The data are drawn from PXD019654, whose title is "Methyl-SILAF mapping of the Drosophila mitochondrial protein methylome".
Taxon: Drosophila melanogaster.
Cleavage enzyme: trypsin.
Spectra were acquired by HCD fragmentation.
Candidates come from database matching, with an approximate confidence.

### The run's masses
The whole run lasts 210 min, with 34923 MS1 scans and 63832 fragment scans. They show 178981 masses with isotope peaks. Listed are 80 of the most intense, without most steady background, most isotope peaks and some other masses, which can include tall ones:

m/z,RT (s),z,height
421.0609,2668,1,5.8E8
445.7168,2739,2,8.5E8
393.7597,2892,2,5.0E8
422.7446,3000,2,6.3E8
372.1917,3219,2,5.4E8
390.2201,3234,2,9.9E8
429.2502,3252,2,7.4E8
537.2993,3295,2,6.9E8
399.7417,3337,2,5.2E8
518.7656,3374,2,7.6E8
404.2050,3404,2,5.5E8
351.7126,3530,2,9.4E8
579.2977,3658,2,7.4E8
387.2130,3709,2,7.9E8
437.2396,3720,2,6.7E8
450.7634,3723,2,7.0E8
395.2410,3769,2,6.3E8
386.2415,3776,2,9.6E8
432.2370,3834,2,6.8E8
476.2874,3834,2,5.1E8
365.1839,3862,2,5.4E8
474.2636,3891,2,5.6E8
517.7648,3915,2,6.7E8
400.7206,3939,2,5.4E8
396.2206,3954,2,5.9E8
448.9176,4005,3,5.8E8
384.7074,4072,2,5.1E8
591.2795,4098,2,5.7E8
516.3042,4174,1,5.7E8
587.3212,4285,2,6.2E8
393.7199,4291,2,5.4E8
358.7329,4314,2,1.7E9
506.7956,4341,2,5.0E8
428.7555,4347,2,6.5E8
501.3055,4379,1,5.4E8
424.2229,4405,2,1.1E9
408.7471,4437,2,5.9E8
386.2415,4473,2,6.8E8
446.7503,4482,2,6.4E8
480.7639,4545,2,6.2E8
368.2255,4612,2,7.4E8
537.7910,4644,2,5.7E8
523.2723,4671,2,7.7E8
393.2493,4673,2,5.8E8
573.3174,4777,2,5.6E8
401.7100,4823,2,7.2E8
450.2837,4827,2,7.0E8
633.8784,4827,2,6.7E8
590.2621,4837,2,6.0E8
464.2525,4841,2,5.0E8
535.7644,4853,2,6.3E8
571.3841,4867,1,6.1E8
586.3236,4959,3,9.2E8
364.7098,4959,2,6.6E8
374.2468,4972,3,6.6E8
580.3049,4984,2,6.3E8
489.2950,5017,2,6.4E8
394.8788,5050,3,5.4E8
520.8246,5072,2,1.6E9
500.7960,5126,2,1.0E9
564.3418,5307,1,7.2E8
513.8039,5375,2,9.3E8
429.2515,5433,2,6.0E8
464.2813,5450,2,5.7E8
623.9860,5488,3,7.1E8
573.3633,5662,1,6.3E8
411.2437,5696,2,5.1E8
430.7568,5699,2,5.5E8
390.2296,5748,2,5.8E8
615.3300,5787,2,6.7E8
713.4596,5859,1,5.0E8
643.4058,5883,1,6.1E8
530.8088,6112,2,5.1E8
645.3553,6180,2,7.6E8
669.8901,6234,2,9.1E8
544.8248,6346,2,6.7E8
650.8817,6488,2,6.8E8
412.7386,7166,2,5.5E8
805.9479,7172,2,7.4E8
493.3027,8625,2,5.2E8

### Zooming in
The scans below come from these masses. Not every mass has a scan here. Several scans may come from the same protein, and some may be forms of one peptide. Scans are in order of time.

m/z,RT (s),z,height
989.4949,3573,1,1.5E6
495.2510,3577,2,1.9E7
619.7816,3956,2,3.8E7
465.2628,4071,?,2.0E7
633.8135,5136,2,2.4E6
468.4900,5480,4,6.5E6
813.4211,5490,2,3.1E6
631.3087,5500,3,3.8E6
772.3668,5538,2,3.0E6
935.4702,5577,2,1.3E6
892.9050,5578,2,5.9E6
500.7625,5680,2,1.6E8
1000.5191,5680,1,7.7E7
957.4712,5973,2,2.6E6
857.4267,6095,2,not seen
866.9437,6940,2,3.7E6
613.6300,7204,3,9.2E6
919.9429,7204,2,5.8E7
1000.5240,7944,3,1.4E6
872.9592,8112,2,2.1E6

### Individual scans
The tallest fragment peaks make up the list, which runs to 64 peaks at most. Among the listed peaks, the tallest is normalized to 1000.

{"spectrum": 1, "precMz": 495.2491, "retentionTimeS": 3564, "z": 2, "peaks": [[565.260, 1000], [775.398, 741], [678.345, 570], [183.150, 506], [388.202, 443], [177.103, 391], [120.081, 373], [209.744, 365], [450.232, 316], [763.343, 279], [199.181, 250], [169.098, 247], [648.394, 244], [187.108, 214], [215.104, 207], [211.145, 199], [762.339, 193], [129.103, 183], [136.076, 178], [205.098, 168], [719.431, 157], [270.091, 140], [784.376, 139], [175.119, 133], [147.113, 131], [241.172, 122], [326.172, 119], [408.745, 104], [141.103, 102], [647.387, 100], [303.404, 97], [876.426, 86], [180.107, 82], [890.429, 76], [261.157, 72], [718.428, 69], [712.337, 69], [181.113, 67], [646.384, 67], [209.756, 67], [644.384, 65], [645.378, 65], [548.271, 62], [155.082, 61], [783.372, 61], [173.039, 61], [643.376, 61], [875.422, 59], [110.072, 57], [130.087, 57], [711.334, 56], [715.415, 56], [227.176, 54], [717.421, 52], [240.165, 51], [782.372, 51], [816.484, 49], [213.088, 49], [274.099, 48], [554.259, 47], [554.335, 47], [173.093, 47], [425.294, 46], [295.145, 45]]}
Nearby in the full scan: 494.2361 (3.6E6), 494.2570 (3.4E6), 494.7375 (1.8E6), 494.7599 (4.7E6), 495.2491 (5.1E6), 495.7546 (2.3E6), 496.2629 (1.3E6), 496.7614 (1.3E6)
Marked peaks:
y5 565.26
y7 775.40
y6 678.35
y7^2 388.20
y4 450.23
a2 187.11
b2 215.10
y1 175.12
int(DPL) 326.17
y8 890.43
Assignment: VDPLDSTSR
Match confidence: 99%

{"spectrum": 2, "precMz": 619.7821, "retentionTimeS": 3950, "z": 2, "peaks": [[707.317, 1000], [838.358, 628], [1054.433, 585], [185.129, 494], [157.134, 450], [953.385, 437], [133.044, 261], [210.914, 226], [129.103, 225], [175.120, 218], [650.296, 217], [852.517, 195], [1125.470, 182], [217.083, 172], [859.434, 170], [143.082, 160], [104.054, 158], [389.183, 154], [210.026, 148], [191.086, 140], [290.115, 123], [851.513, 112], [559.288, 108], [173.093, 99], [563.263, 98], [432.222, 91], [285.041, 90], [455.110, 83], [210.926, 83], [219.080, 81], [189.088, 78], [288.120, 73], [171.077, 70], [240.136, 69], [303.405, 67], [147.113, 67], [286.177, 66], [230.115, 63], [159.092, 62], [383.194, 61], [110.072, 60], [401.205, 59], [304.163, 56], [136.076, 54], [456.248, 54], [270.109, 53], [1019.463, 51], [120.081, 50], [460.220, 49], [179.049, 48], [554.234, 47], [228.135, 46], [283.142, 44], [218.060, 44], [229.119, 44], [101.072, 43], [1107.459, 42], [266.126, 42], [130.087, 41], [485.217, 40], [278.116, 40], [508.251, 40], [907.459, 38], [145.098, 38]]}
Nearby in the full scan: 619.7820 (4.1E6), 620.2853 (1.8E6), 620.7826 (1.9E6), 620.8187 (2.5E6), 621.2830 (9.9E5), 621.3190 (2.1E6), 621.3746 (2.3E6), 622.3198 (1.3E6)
Marked peaks:
y6 707.32
y7 838.36
y9 1054.43
b2 185.13
a2 157.13
y8 953.39
y1 175.12
y5 650.30
y10 1125.47
int(TD) 217.08
M immonium 104.05
int(SM-CO) 191.09
int(AT) 173.09
y4 563.26
y3 432.22
int(SM) 219.08
int(TD-CO) 189.09
int(ATD) 288.12
b3 286.18
b4-H2O 383.19
b4 401.21
y2 304.16
int(ATD-H2O) 270.11
y10-H2O^2 554.23
Q immonium 101.07
y10-H2O 1107.46
int(AT-CO) 145.10
Assignment: LATDMGSMQER
Match confidence: 99%

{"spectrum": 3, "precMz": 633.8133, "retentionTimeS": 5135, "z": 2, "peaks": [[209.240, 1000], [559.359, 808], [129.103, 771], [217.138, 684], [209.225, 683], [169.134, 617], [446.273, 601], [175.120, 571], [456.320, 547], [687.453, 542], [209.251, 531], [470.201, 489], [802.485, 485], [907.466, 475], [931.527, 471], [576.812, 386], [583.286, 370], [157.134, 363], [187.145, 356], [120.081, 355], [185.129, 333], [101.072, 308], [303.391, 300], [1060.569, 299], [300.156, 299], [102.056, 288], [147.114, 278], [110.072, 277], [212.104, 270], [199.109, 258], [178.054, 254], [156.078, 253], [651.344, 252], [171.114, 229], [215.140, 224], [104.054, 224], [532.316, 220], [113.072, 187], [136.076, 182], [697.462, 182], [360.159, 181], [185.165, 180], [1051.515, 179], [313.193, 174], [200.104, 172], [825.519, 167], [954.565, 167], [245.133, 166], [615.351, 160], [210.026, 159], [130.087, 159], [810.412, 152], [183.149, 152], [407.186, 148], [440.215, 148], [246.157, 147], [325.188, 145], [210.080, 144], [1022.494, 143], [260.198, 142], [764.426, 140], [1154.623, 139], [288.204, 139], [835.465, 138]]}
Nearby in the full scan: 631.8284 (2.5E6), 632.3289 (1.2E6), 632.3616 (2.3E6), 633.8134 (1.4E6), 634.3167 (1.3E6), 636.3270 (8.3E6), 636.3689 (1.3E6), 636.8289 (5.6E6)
Marked peaks:
a2 217.14
y4 470.20
y8 907.47
y5 583.29
Q immonium 101.07
E immonium 102.06
H immonium 110.07
y1 156.08
M immonium 104.05
b3 360.16
b2 245.13
y7 810.41
y9 1022.49
Assignment: IMDPNIIGQEH
Match confidence: 90%

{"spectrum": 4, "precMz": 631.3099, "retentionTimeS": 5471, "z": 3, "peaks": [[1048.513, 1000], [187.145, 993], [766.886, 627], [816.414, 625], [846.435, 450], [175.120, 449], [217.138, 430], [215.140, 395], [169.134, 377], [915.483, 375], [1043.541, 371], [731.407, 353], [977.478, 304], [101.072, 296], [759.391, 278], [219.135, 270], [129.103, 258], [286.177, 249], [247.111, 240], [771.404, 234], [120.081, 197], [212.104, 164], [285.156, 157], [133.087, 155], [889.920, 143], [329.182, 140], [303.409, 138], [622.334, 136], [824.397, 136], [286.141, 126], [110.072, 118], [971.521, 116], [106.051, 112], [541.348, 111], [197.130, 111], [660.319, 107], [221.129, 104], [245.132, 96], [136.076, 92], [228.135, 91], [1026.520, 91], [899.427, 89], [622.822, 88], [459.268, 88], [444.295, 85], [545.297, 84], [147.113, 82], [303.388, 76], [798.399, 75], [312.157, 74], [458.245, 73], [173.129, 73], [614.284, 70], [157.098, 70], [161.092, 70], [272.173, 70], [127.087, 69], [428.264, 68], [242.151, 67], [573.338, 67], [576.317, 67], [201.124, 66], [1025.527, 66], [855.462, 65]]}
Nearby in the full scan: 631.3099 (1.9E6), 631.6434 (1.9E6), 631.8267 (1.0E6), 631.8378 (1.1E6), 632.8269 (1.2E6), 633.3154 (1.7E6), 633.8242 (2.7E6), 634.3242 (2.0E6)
Marked peaks:
y13^2 766.89
y1 175.12
a2 217.14
Q immonium 101.07
y6 759.39
int(NVA) 285.16
y15^2 889.92
y5 622.33
y14^2 824.40
H immonium 110.07
b2 245.13
Y immonium 136.08
y4 459.27
Assignment: IMDPNIIGQEHYNVAR, carrying a sodium ion in place of a proton (+21.982 Da) at an undetermined site
Match confidence: 40%

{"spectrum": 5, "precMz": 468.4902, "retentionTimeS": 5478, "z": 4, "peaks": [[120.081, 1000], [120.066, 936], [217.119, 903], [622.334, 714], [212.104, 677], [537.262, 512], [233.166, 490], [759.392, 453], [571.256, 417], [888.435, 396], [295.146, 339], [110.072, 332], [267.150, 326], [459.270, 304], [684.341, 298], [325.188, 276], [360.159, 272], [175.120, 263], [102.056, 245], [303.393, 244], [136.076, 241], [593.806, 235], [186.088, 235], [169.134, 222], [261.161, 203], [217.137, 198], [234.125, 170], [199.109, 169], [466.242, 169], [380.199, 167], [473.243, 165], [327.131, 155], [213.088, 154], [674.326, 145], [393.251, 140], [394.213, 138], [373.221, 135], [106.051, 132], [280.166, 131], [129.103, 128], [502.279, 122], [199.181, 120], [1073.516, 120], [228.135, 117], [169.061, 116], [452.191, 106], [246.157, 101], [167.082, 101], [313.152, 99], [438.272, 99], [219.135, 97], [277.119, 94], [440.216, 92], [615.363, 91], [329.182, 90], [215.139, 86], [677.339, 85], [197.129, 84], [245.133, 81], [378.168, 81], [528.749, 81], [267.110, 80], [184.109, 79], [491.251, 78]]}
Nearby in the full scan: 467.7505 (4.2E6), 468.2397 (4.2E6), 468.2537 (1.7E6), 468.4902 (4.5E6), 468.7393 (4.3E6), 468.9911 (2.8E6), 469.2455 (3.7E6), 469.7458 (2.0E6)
Marked peaks:
y5 622.33
y9^2 537.26
y6 759.39
b5 571.26
y7 888.44
H immonium 110.07
y4 459.27
b6 684.34
int(PNI) 325.19
b3 360.16
y1 175.12
E immonium 102.06
Y immonium 136.08
y10^2 593.81
a2 217.14
y6^2 380.20
int(DPN) 327.13
y9 1073.52
int(GQEH) 452.19
y2 246.16
int(PNII) 438.27
int(DPNI) 440.22
b2 245.13
y9-NH3^2 528.75
Assignment: IMDPNIIGQEHYNVAR via the M+1 peak
Match confidence: 99%

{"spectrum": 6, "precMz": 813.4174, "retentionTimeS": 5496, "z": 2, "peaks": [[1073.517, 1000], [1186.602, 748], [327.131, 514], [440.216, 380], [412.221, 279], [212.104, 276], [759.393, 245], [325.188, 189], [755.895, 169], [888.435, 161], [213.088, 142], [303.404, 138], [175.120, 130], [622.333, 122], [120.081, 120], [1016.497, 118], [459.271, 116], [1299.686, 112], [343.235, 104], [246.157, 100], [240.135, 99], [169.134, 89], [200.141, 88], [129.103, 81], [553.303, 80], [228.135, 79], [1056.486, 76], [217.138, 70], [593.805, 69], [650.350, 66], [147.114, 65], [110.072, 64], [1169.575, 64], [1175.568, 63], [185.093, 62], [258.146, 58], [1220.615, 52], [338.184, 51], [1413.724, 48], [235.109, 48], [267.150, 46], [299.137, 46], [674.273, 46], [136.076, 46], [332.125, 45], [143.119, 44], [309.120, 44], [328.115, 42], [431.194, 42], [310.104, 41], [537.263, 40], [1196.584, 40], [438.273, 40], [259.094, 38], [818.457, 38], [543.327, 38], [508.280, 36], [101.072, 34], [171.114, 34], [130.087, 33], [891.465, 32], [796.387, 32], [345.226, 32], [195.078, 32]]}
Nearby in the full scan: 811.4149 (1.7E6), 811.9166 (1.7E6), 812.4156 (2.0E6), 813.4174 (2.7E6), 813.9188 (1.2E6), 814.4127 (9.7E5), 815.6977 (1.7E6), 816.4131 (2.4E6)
Marked peaks:
y9 1073.52
y10 1186.60
b3 327.13
b4 440.22
a4 412.22
int(PN) 212.10
y6 759.39
int(PNI) 325.19
y13^2 755.90
y7 888.44
b2 213.09
y1 175.12
y5 622.33
y8 1016.50
y4 459.27
y11 1299.69
y2 246.16
int(NI-CO) 200.14
b5 553.30
int(NI) 228.14
y9-NH3 1056.49
y10^2 593.81
y11^2 650.35
H immonium 110.07
y10-NH3 1169.58
a2 185.09
y12 1413.72
a3 299.14
Y immonium 136.08
int(IG-CO) 143.12
b3-H2O 309.12
b3-NH3 310.10
y9^2 537.26
int(PNII) 438.27
Q immonium 101.07
int(IG) 171.11
y3 345.23
b2-H2O 195.08
Assignment: DPNIIGQEHYNVAR
Match confidence: 90%

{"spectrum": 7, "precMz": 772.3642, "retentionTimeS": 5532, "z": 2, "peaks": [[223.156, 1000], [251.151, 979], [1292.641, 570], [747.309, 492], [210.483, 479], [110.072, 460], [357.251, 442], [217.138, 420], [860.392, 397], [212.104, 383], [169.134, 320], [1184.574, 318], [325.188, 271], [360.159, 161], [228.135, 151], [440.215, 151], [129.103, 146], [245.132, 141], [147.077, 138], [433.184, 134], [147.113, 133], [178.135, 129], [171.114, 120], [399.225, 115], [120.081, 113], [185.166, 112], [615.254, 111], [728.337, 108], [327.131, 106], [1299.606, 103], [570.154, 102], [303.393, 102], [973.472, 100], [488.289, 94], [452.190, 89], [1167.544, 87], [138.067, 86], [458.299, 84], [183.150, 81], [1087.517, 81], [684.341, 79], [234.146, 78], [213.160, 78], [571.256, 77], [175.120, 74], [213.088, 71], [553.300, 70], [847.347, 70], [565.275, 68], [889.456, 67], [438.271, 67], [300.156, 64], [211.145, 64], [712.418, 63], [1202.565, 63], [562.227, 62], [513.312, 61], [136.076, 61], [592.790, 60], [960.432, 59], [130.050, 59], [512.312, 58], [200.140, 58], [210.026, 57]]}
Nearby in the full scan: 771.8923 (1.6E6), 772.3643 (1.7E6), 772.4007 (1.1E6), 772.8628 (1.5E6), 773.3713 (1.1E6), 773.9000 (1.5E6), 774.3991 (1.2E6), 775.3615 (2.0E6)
Compared with scan 3, the neutral mass is about 277.10 Da heavier. Recurring here: that scan's b2 and b3. Shifted by that mass: scan 3's y1 to 433.18 (y3 here), y4 to 747.31 (y6 here), y5 to 860.39 (y7 here), y7 to 1087.52 (y9 here), y8 to 1184.57 (y10 here).
Marked peaks:
y6 747.31
H immonium 110.07
a2 217.14
y7 860.39
y10 1184.57
int(PNI) 325.19
b3 360.16
int(DPNI) 440.22
b2 245.13
y3 433.18
int(DPN) 327.13
y11 1299.61
y8 973.47
int(GQEH) 452.19
y10-NH3 1167.54
y9 1087.52
b6 684.34
b5 571.26
int(PNII) 438.27
y4 562.23
Y immonium 136.08
y10^2 592.79
Assignment: IMDPNIIGQEHYN
Match confidence: 99%

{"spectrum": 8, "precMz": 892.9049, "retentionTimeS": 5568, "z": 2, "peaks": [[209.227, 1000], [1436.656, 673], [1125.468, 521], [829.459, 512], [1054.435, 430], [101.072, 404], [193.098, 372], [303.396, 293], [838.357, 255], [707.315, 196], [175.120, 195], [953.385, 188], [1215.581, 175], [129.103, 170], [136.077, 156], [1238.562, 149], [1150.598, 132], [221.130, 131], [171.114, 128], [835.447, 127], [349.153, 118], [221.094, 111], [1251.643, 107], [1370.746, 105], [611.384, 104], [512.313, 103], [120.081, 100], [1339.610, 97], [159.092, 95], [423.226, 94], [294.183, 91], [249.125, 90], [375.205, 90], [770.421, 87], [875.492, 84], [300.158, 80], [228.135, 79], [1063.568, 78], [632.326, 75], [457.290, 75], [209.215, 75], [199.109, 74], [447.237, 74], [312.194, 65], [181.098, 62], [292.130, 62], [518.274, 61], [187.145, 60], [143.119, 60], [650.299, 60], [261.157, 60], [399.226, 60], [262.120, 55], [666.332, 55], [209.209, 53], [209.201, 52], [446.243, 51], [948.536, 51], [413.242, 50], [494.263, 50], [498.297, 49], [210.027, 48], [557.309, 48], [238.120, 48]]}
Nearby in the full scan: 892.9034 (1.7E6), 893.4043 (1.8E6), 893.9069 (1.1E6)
Compared with scan 2, this peptide measures about 546.25 Da heavier. Recurring here: that scan's y1, y5, y6, y7, y8, y9 and y10.
Marked peaks:
y13 1436.66
y10 1125.47
y9 1054.44
Q immonium 101.07
a2 193.10
y7 838.36
y6 707.32
y1 175.12
y8 953.39
Y immonium 136.08
y11 1238.56
b3 349.15
b2 221.09
y12 1339.61
int(PTL-H2O) 294.18
int(PTL) 312.19
y5 650.30
Assignment: GYQPTLATDMGSMQER
Match confidence: 99%

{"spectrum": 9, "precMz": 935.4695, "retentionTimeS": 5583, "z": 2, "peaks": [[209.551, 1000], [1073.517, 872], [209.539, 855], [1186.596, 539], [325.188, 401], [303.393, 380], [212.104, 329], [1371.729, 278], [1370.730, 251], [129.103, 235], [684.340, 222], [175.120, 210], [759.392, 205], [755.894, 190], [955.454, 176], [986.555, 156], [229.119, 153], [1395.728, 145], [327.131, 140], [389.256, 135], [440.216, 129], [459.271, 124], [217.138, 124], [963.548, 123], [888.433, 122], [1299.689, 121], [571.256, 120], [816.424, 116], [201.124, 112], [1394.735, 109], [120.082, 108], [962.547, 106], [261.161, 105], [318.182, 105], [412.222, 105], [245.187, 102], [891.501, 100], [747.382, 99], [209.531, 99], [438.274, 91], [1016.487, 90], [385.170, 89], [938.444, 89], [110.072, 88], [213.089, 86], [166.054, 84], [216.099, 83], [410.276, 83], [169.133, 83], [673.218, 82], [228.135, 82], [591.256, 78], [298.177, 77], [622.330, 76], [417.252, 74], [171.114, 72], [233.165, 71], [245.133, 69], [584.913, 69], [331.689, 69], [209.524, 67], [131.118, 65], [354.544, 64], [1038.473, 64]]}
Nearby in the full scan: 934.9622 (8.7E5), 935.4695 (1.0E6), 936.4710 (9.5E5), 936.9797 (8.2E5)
Compared with scan 6, this peptide measures about 244.10 Da heavier. The peaks in common include that scan's y5, y6, y7, y8, y9, y10, y11 and y13^2.
Marked peaks:
y9 1073.52
y10 1186.60
int(PNI) 325.19
b6 684.34
y1 175.12
y6 759.39
y13^2 755.89
y12-H2O 1395.73
int(DPN) 327.13
int(DPNI) 440.22
y4 459.27
a2 217.14
y7 888.43
y11 1299.69
b5 571.26
y13-NH3^2 747.38
int(PNII) 438.27
y8 1016.49
H immonium 110.07
y5 622.33
b2 245.13
Assignment: IMDPNIIGQEHYNVAR
Match confidence: 99%

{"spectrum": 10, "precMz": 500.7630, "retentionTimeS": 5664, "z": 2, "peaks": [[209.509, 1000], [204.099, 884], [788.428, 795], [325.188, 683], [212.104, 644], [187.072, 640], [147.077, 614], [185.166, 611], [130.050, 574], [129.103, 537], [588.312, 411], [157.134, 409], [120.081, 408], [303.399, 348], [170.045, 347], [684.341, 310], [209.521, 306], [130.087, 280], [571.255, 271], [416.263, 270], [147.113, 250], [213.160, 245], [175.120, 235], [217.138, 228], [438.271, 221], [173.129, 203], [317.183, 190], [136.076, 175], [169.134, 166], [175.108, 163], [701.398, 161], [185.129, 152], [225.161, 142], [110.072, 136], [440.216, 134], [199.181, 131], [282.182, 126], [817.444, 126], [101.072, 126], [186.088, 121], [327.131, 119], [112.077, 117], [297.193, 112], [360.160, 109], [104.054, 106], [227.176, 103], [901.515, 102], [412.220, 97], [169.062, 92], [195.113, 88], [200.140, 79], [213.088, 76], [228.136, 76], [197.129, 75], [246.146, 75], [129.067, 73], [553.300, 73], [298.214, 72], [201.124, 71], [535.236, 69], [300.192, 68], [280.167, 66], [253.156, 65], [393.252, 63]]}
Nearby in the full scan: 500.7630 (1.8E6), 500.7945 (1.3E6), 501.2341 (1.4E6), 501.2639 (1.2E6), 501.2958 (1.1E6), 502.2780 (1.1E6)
Compared with scan 3, this peptide measures about 266.10 Da lighter. The peaks in common include that scan's b3. Moved by the same mass: that scan's y4 to 204.10 (y2 here), y5 to 317.18 (y3 here).
Marked peaks:
y2 204.10
int(PNI) 325.19
y2-NH3 187.07
y1 147.08
y1-NH3 130.05
b6 684.34
b5 571.26
a2 217.14
int(PNII) 438.27
y3 317.18
int(DPNI) 440.22
Q immonium 101.07
y2-H2O 186.09
int(DPN) 327.13
b3 360.16
M immonium 104.05
y1-H2O 129.07
Assignment: IMDPNIIGQ
Match confidence: 99%

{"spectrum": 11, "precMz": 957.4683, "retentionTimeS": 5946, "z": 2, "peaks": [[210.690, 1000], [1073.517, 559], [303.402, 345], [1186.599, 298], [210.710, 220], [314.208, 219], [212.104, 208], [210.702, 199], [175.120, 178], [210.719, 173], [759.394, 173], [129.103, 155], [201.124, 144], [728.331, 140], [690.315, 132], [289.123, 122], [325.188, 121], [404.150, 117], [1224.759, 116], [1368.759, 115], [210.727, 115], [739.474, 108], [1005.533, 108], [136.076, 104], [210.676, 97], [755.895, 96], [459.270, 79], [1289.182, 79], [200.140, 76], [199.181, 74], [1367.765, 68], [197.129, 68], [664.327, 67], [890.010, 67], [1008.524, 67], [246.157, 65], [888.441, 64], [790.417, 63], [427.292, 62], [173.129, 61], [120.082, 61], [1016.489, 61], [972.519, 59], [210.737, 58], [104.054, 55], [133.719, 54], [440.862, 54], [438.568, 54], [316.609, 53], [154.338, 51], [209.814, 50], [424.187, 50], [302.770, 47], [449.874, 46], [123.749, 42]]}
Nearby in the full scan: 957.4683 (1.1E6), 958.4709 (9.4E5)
Compared with scan 9, the neutral mass is about 44.00 Da heavier. The peaks in common include scan 9's y1, y4, y6, y7, y8, y9, y10 and y13^2. Moved by the same mass: scan 9's b2 to 289.12, b6 to 728.33.
Marked peaks:
y9 1073.52
y10 1186.60
y1 175.12
y6 759.39
b6 728.33
b2 289.12
int(PNI) 325.19
b3 404.15
Y immonium 136.08
y13^2 755.90
y4 459.27
y2 246.16
y7 888.44
y8 1016.49
M immonium 104.05
Assignment: [+27.9949]-IM[+15.9949]DPNIIGQEHYNVAR
Match confidence: 85%

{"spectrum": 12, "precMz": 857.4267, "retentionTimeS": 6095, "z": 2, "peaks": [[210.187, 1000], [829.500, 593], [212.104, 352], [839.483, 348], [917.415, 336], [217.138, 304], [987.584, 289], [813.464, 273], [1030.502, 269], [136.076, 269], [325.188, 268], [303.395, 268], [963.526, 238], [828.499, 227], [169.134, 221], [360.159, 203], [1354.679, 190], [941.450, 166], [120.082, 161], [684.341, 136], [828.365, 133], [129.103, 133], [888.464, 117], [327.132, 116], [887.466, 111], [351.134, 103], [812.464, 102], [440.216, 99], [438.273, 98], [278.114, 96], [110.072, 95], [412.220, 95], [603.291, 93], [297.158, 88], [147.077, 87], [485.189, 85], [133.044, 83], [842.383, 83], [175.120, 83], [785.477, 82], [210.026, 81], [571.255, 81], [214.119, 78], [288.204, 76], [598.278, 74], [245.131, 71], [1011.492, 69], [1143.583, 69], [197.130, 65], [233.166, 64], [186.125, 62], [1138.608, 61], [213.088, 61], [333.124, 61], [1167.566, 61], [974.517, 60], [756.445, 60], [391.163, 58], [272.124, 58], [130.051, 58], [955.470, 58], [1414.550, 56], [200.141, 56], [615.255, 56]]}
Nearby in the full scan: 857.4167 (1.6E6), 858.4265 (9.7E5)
Relative to scan 9, this peptide measures about 156.09 Da lighter. The peaks in common include scan 9's b2, b5 and b6. Shifted by that mass: that scan's y9 to 917.42 (y8 here), y10 to 1030.50 (y9 here), y11 to 1143.58 (y10 here).
Marked peaks:
y8 917.42
a2 217.14
y9 1030.50
Y immonium 136.08
int(PNI) 325.19
b3 360.16
y12 1354.68
b6 684.34
int(DPN) 327.13
int(DPNI) 440.22
int(PNII) 438.27
H immonium 110.07
y5 603.29
y7-H2O 842.38
b5 571.26
b2 245.13
y10 1143.58
Assignment: IMDPNIIGQEHYNVA
Match confidence: 80%

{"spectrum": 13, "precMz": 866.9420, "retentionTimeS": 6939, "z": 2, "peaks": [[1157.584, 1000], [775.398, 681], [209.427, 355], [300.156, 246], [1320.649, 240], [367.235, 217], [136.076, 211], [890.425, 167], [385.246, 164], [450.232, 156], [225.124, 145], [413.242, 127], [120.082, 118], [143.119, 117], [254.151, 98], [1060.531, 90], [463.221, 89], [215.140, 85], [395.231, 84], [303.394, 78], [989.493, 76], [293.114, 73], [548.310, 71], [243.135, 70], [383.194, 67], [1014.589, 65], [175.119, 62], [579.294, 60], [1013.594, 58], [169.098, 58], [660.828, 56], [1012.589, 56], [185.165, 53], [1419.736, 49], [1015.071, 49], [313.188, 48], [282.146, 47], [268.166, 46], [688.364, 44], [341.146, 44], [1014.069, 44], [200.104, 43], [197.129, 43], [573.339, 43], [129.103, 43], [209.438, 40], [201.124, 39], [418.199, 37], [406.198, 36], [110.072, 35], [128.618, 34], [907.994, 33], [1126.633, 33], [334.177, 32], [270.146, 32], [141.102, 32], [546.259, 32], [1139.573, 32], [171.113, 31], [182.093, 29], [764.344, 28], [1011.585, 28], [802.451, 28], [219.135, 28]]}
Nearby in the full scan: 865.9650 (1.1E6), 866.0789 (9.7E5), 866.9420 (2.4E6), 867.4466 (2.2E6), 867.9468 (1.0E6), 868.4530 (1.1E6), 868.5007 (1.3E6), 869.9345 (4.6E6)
Compared with scan 1, this peptide measures about 743.39 Da heavier. Shared peaks include that scan's y1, y4, y7 and y8.
Marked peaks:
y11 1157.58
y7 775.40
b3 300.16
y12 1320.65
Y immonium 136.08
y8 890.43
a4 385.25
y4 450.23
b2-H2O 225.12
b4 413.24
int(LG-CO) 143.12
y10 1060.53
a2 215.14
b4-H2O 395.23
y9 989.49
b2 243.14
int(PAVD) 383.19
y1 175.12
y11^2 579.29
int(PA) 169.10
y12^2 660.83
b3-H2O 282.15
int(PAV) 268.17
int(GIY) 334.18
int(PA-CO) 141.10
y11-H2O 1139.57
int(LG) 171.11
Assignment: ELGIYPAVDPLDSTSR
Match confidence: 99%

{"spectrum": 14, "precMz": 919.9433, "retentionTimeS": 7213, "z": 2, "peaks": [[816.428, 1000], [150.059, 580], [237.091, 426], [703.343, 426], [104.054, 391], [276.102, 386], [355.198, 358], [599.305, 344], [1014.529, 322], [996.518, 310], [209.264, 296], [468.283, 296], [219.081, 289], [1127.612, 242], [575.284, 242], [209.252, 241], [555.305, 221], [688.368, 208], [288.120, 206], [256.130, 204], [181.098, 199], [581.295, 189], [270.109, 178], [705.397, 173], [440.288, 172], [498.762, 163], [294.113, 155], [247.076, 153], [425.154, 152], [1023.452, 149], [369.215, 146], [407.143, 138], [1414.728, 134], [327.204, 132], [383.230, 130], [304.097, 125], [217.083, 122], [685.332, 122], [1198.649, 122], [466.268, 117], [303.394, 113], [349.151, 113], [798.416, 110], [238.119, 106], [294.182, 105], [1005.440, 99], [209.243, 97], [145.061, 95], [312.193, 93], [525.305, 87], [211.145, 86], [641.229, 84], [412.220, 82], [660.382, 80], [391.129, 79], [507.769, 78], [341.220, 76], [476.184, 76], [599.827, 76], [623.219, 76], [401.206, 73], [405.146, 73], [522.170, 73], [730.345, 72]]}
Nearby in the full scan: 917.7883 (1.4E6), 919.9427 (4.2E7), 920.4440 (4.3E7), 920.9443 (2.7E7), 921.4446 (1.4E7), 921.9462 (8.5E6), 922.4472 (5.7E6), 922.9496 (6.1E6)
Marked peaks:
b8 816.43
y1 150.06
y2 237.09
M immonium 104.05
y3-H2O 276.10
int(PSAV) 355.20
int(PTLATD) 599.31
b10 1014.53
b10-H2O 996.52
b5 468.28
y2-H2O 219.08
b11 1127.61
int(PSAVGY) 575.28
b7 688.37
int(ATD) 288.12
int(PSA) 256.13
int(ATD-H2O) 270.11
a5 440.29
y3 294.11
int(DM) 247.08
y4 425.15
y10 1023.45
b4 369.22
y4-H2O 407.14
b14 1414.73
int(PTLA) 383.23
int(DMG) 304.10
int(TD) 217.08
b12 1198.65
int(GYQ) 349.15
b8-H2O 798.42
int(PSA-H2O) 238.12
int(PTL-H2O) 294.18
y10-H2O 1005.44
int(GS) 145.06
int(PTL) 312.19
b6 525.31
b2 211.15
y6 641.23
int(PSAVG) 412.22
int(DMGS) 391.13
a4 341.22
y6-H2O 623.22
int(LATD) 401.21
int(TDMG) 405.15
y5-H2O 522.17
Assignment: IPSAVGYQPTLATDMGSM
Match confidence: 99%

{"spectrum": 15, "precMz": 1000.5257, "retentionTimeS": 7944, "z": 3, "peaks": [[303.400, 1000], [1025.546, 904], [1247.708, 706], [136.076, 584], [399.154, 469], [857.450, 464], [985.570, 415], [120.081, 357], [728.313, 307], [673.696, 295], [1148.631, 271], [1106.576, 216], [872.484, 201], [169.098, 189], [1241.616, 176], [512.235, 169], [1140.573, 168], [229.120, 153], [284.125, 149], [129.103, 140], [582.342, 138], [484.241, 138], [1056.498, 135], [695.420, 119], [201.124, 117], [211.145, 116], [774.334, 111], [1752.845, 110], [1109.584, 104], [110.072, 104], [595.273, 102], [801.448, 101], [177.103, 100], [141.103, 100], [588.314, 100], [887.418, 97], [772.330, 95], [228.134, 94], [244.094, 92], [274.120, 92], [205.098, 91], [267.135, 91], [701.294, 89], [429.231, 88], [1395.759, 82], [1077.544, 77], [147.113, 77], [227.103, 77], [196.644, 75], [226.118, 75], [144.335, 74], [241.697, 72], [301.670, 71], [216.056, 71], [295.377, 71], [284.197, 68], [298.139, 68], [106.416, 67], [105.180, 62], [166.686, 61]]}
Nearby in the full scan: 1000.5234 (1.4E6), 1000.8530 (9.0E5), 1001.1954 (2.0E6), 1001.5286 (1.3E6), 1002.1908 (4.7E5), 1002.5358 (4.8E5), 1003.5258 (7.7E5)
Marked peaks:
y10 1025.55
b12 1247.71
Y immonium 136.08
int(PADD) 399.15
y8 857.45
b10 985.57
F immonium 120.08
b11 1148.63
b9 872.48
b2-NH3 169.10
y12 1241.62
int(PADDL) 512.24
y11 1140.57
int(DL) 229.12
int(PAD) 284.13
int(SI) 201.12
y17 1752.85
H immonium 110.07
b8 801.45
y5 588.31
int(VQ) 228.13
y8^2 429.23
Assignment: KGSITSVQAIYVPADDLTDPAPATTFAHL
Match confidence: 90%

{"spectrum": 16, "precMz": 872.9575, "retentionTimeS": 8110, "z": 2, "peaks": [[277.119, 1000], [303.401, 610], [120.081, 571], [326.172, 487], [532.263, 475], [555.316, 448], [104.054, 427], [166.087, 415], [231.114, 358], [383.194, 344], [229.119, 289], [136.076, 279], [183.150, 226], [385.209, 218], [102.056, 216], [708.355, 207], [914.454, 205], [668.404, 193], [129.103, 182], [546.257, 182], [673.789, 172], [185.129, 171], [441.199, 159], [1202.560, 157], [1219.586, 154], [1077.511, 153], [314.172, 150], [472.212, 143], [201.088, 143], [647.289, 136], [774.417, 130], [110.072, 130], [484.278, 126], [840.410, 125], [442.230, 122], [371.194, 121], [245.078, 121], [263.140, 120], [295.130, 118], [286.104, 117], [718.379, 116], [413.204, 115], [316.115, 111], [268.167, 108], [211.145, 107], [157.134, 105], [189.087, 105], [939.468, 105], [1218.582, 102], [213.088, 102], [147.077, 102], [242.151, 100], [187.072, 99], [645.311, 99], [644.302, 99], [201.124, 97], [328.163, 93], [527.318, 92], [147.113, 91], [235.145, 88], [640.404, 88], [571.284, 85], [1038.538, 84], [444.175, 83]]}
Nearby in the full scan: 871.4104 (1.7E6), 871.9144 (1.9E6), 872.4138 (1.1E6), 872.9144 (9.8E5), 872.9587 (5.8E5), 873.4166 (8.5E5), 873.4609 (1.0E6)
Marked peaks:
int(DPL) 326.17
y5 532.26
b6 555.32
int(PAVD) 383.19
Y immonium 136.08
b4 385.21
y1-H2O 102.06
y9 914.45
b7 668.40
b2 185.13
int(DPLD) 441.20
y10 1077.51
int(IAE) 314.17
y6 647.29
int(AELG) 371.19
int(PLDS) 413.20
int(PAV) 268.17
a2 157.13
y2-H2O 189.09
a6 527.32
a7 640.40
Assignment: AIAELGIYPAVDPLDST
Match confidence: 90%

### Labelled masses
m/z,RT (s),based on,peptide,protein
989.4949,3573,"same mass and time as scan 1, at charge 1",VDPLDSTSR,ATPsynbeta
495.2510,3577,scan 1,VDPLDSTSR,ATPsynbeta
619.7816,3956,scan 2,LATDMGSMQER,ATPsynbeta
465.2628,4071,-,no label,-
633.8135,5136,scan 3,IMDPNIIGQEH,ATPsynbeta
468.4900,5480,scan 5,IMDPNIIGQEHYNVAR via the M+1 peak,ATPsynbeta
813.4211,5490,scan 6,DPNIIGQEHYNVAR,ATPsynbeta
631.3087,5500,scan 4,IMDPNIIGQEHYNVAR with a sodium ion in place of a proton (+21.982 Da); the site is not settled (only a guess),"ATPsynbeta, if the peptide is right"
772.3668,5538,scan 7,IMDPNIIGQEHYN,ATPsynbeta
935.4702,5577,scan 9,IMDPNIIGQEHYNVAR,ATPsynbeta
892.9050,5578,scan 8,GYQPTLATDMGSMQER,ATPsynbeta
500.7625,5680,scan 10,IMDPNIIGQ,ATPsynbeta
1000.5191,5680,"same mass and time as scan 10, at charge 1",IMDPNIIGQ,ATPsynbeta
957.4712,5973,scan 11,[+27.9949]-IM[+15.9949]DPNIIGQEHYNVAR,ATPsynbeta
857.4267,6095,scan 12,IMDPNIIGQEHYNVA (uncertain),"ATPsynbeta, if the peptide is right"
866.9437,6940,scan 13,ELGIYPAVDPLDSTSR,ATPsynbeta
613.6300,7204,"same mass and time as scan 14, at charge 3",IPSAVGYQPTLATDMGSM,ATPsynbeta
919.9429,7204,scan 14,IPSAVGYQPTLATDMGSM,ATPsynbeta
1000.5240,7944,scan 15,KGSITSVQAIYVPADDLTDPAPATTFAHL,ATPsynbeta
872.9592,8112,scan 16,AIAELGIYPAVDPLDST,ATPsynbeta

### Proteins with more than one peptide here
- Scans 1, 2, 3, 5, 6, 7, 8, 9, 10, 11, 13, 14, 15 and 16: 12 peptides of ATP synthase subunit beta, mitochondrial (ATPsynbeta, Q05825). These scans cover residues 302-322, 328-356 and 365-399 of its 505 residues. Scans 4 and 12 may belong here too.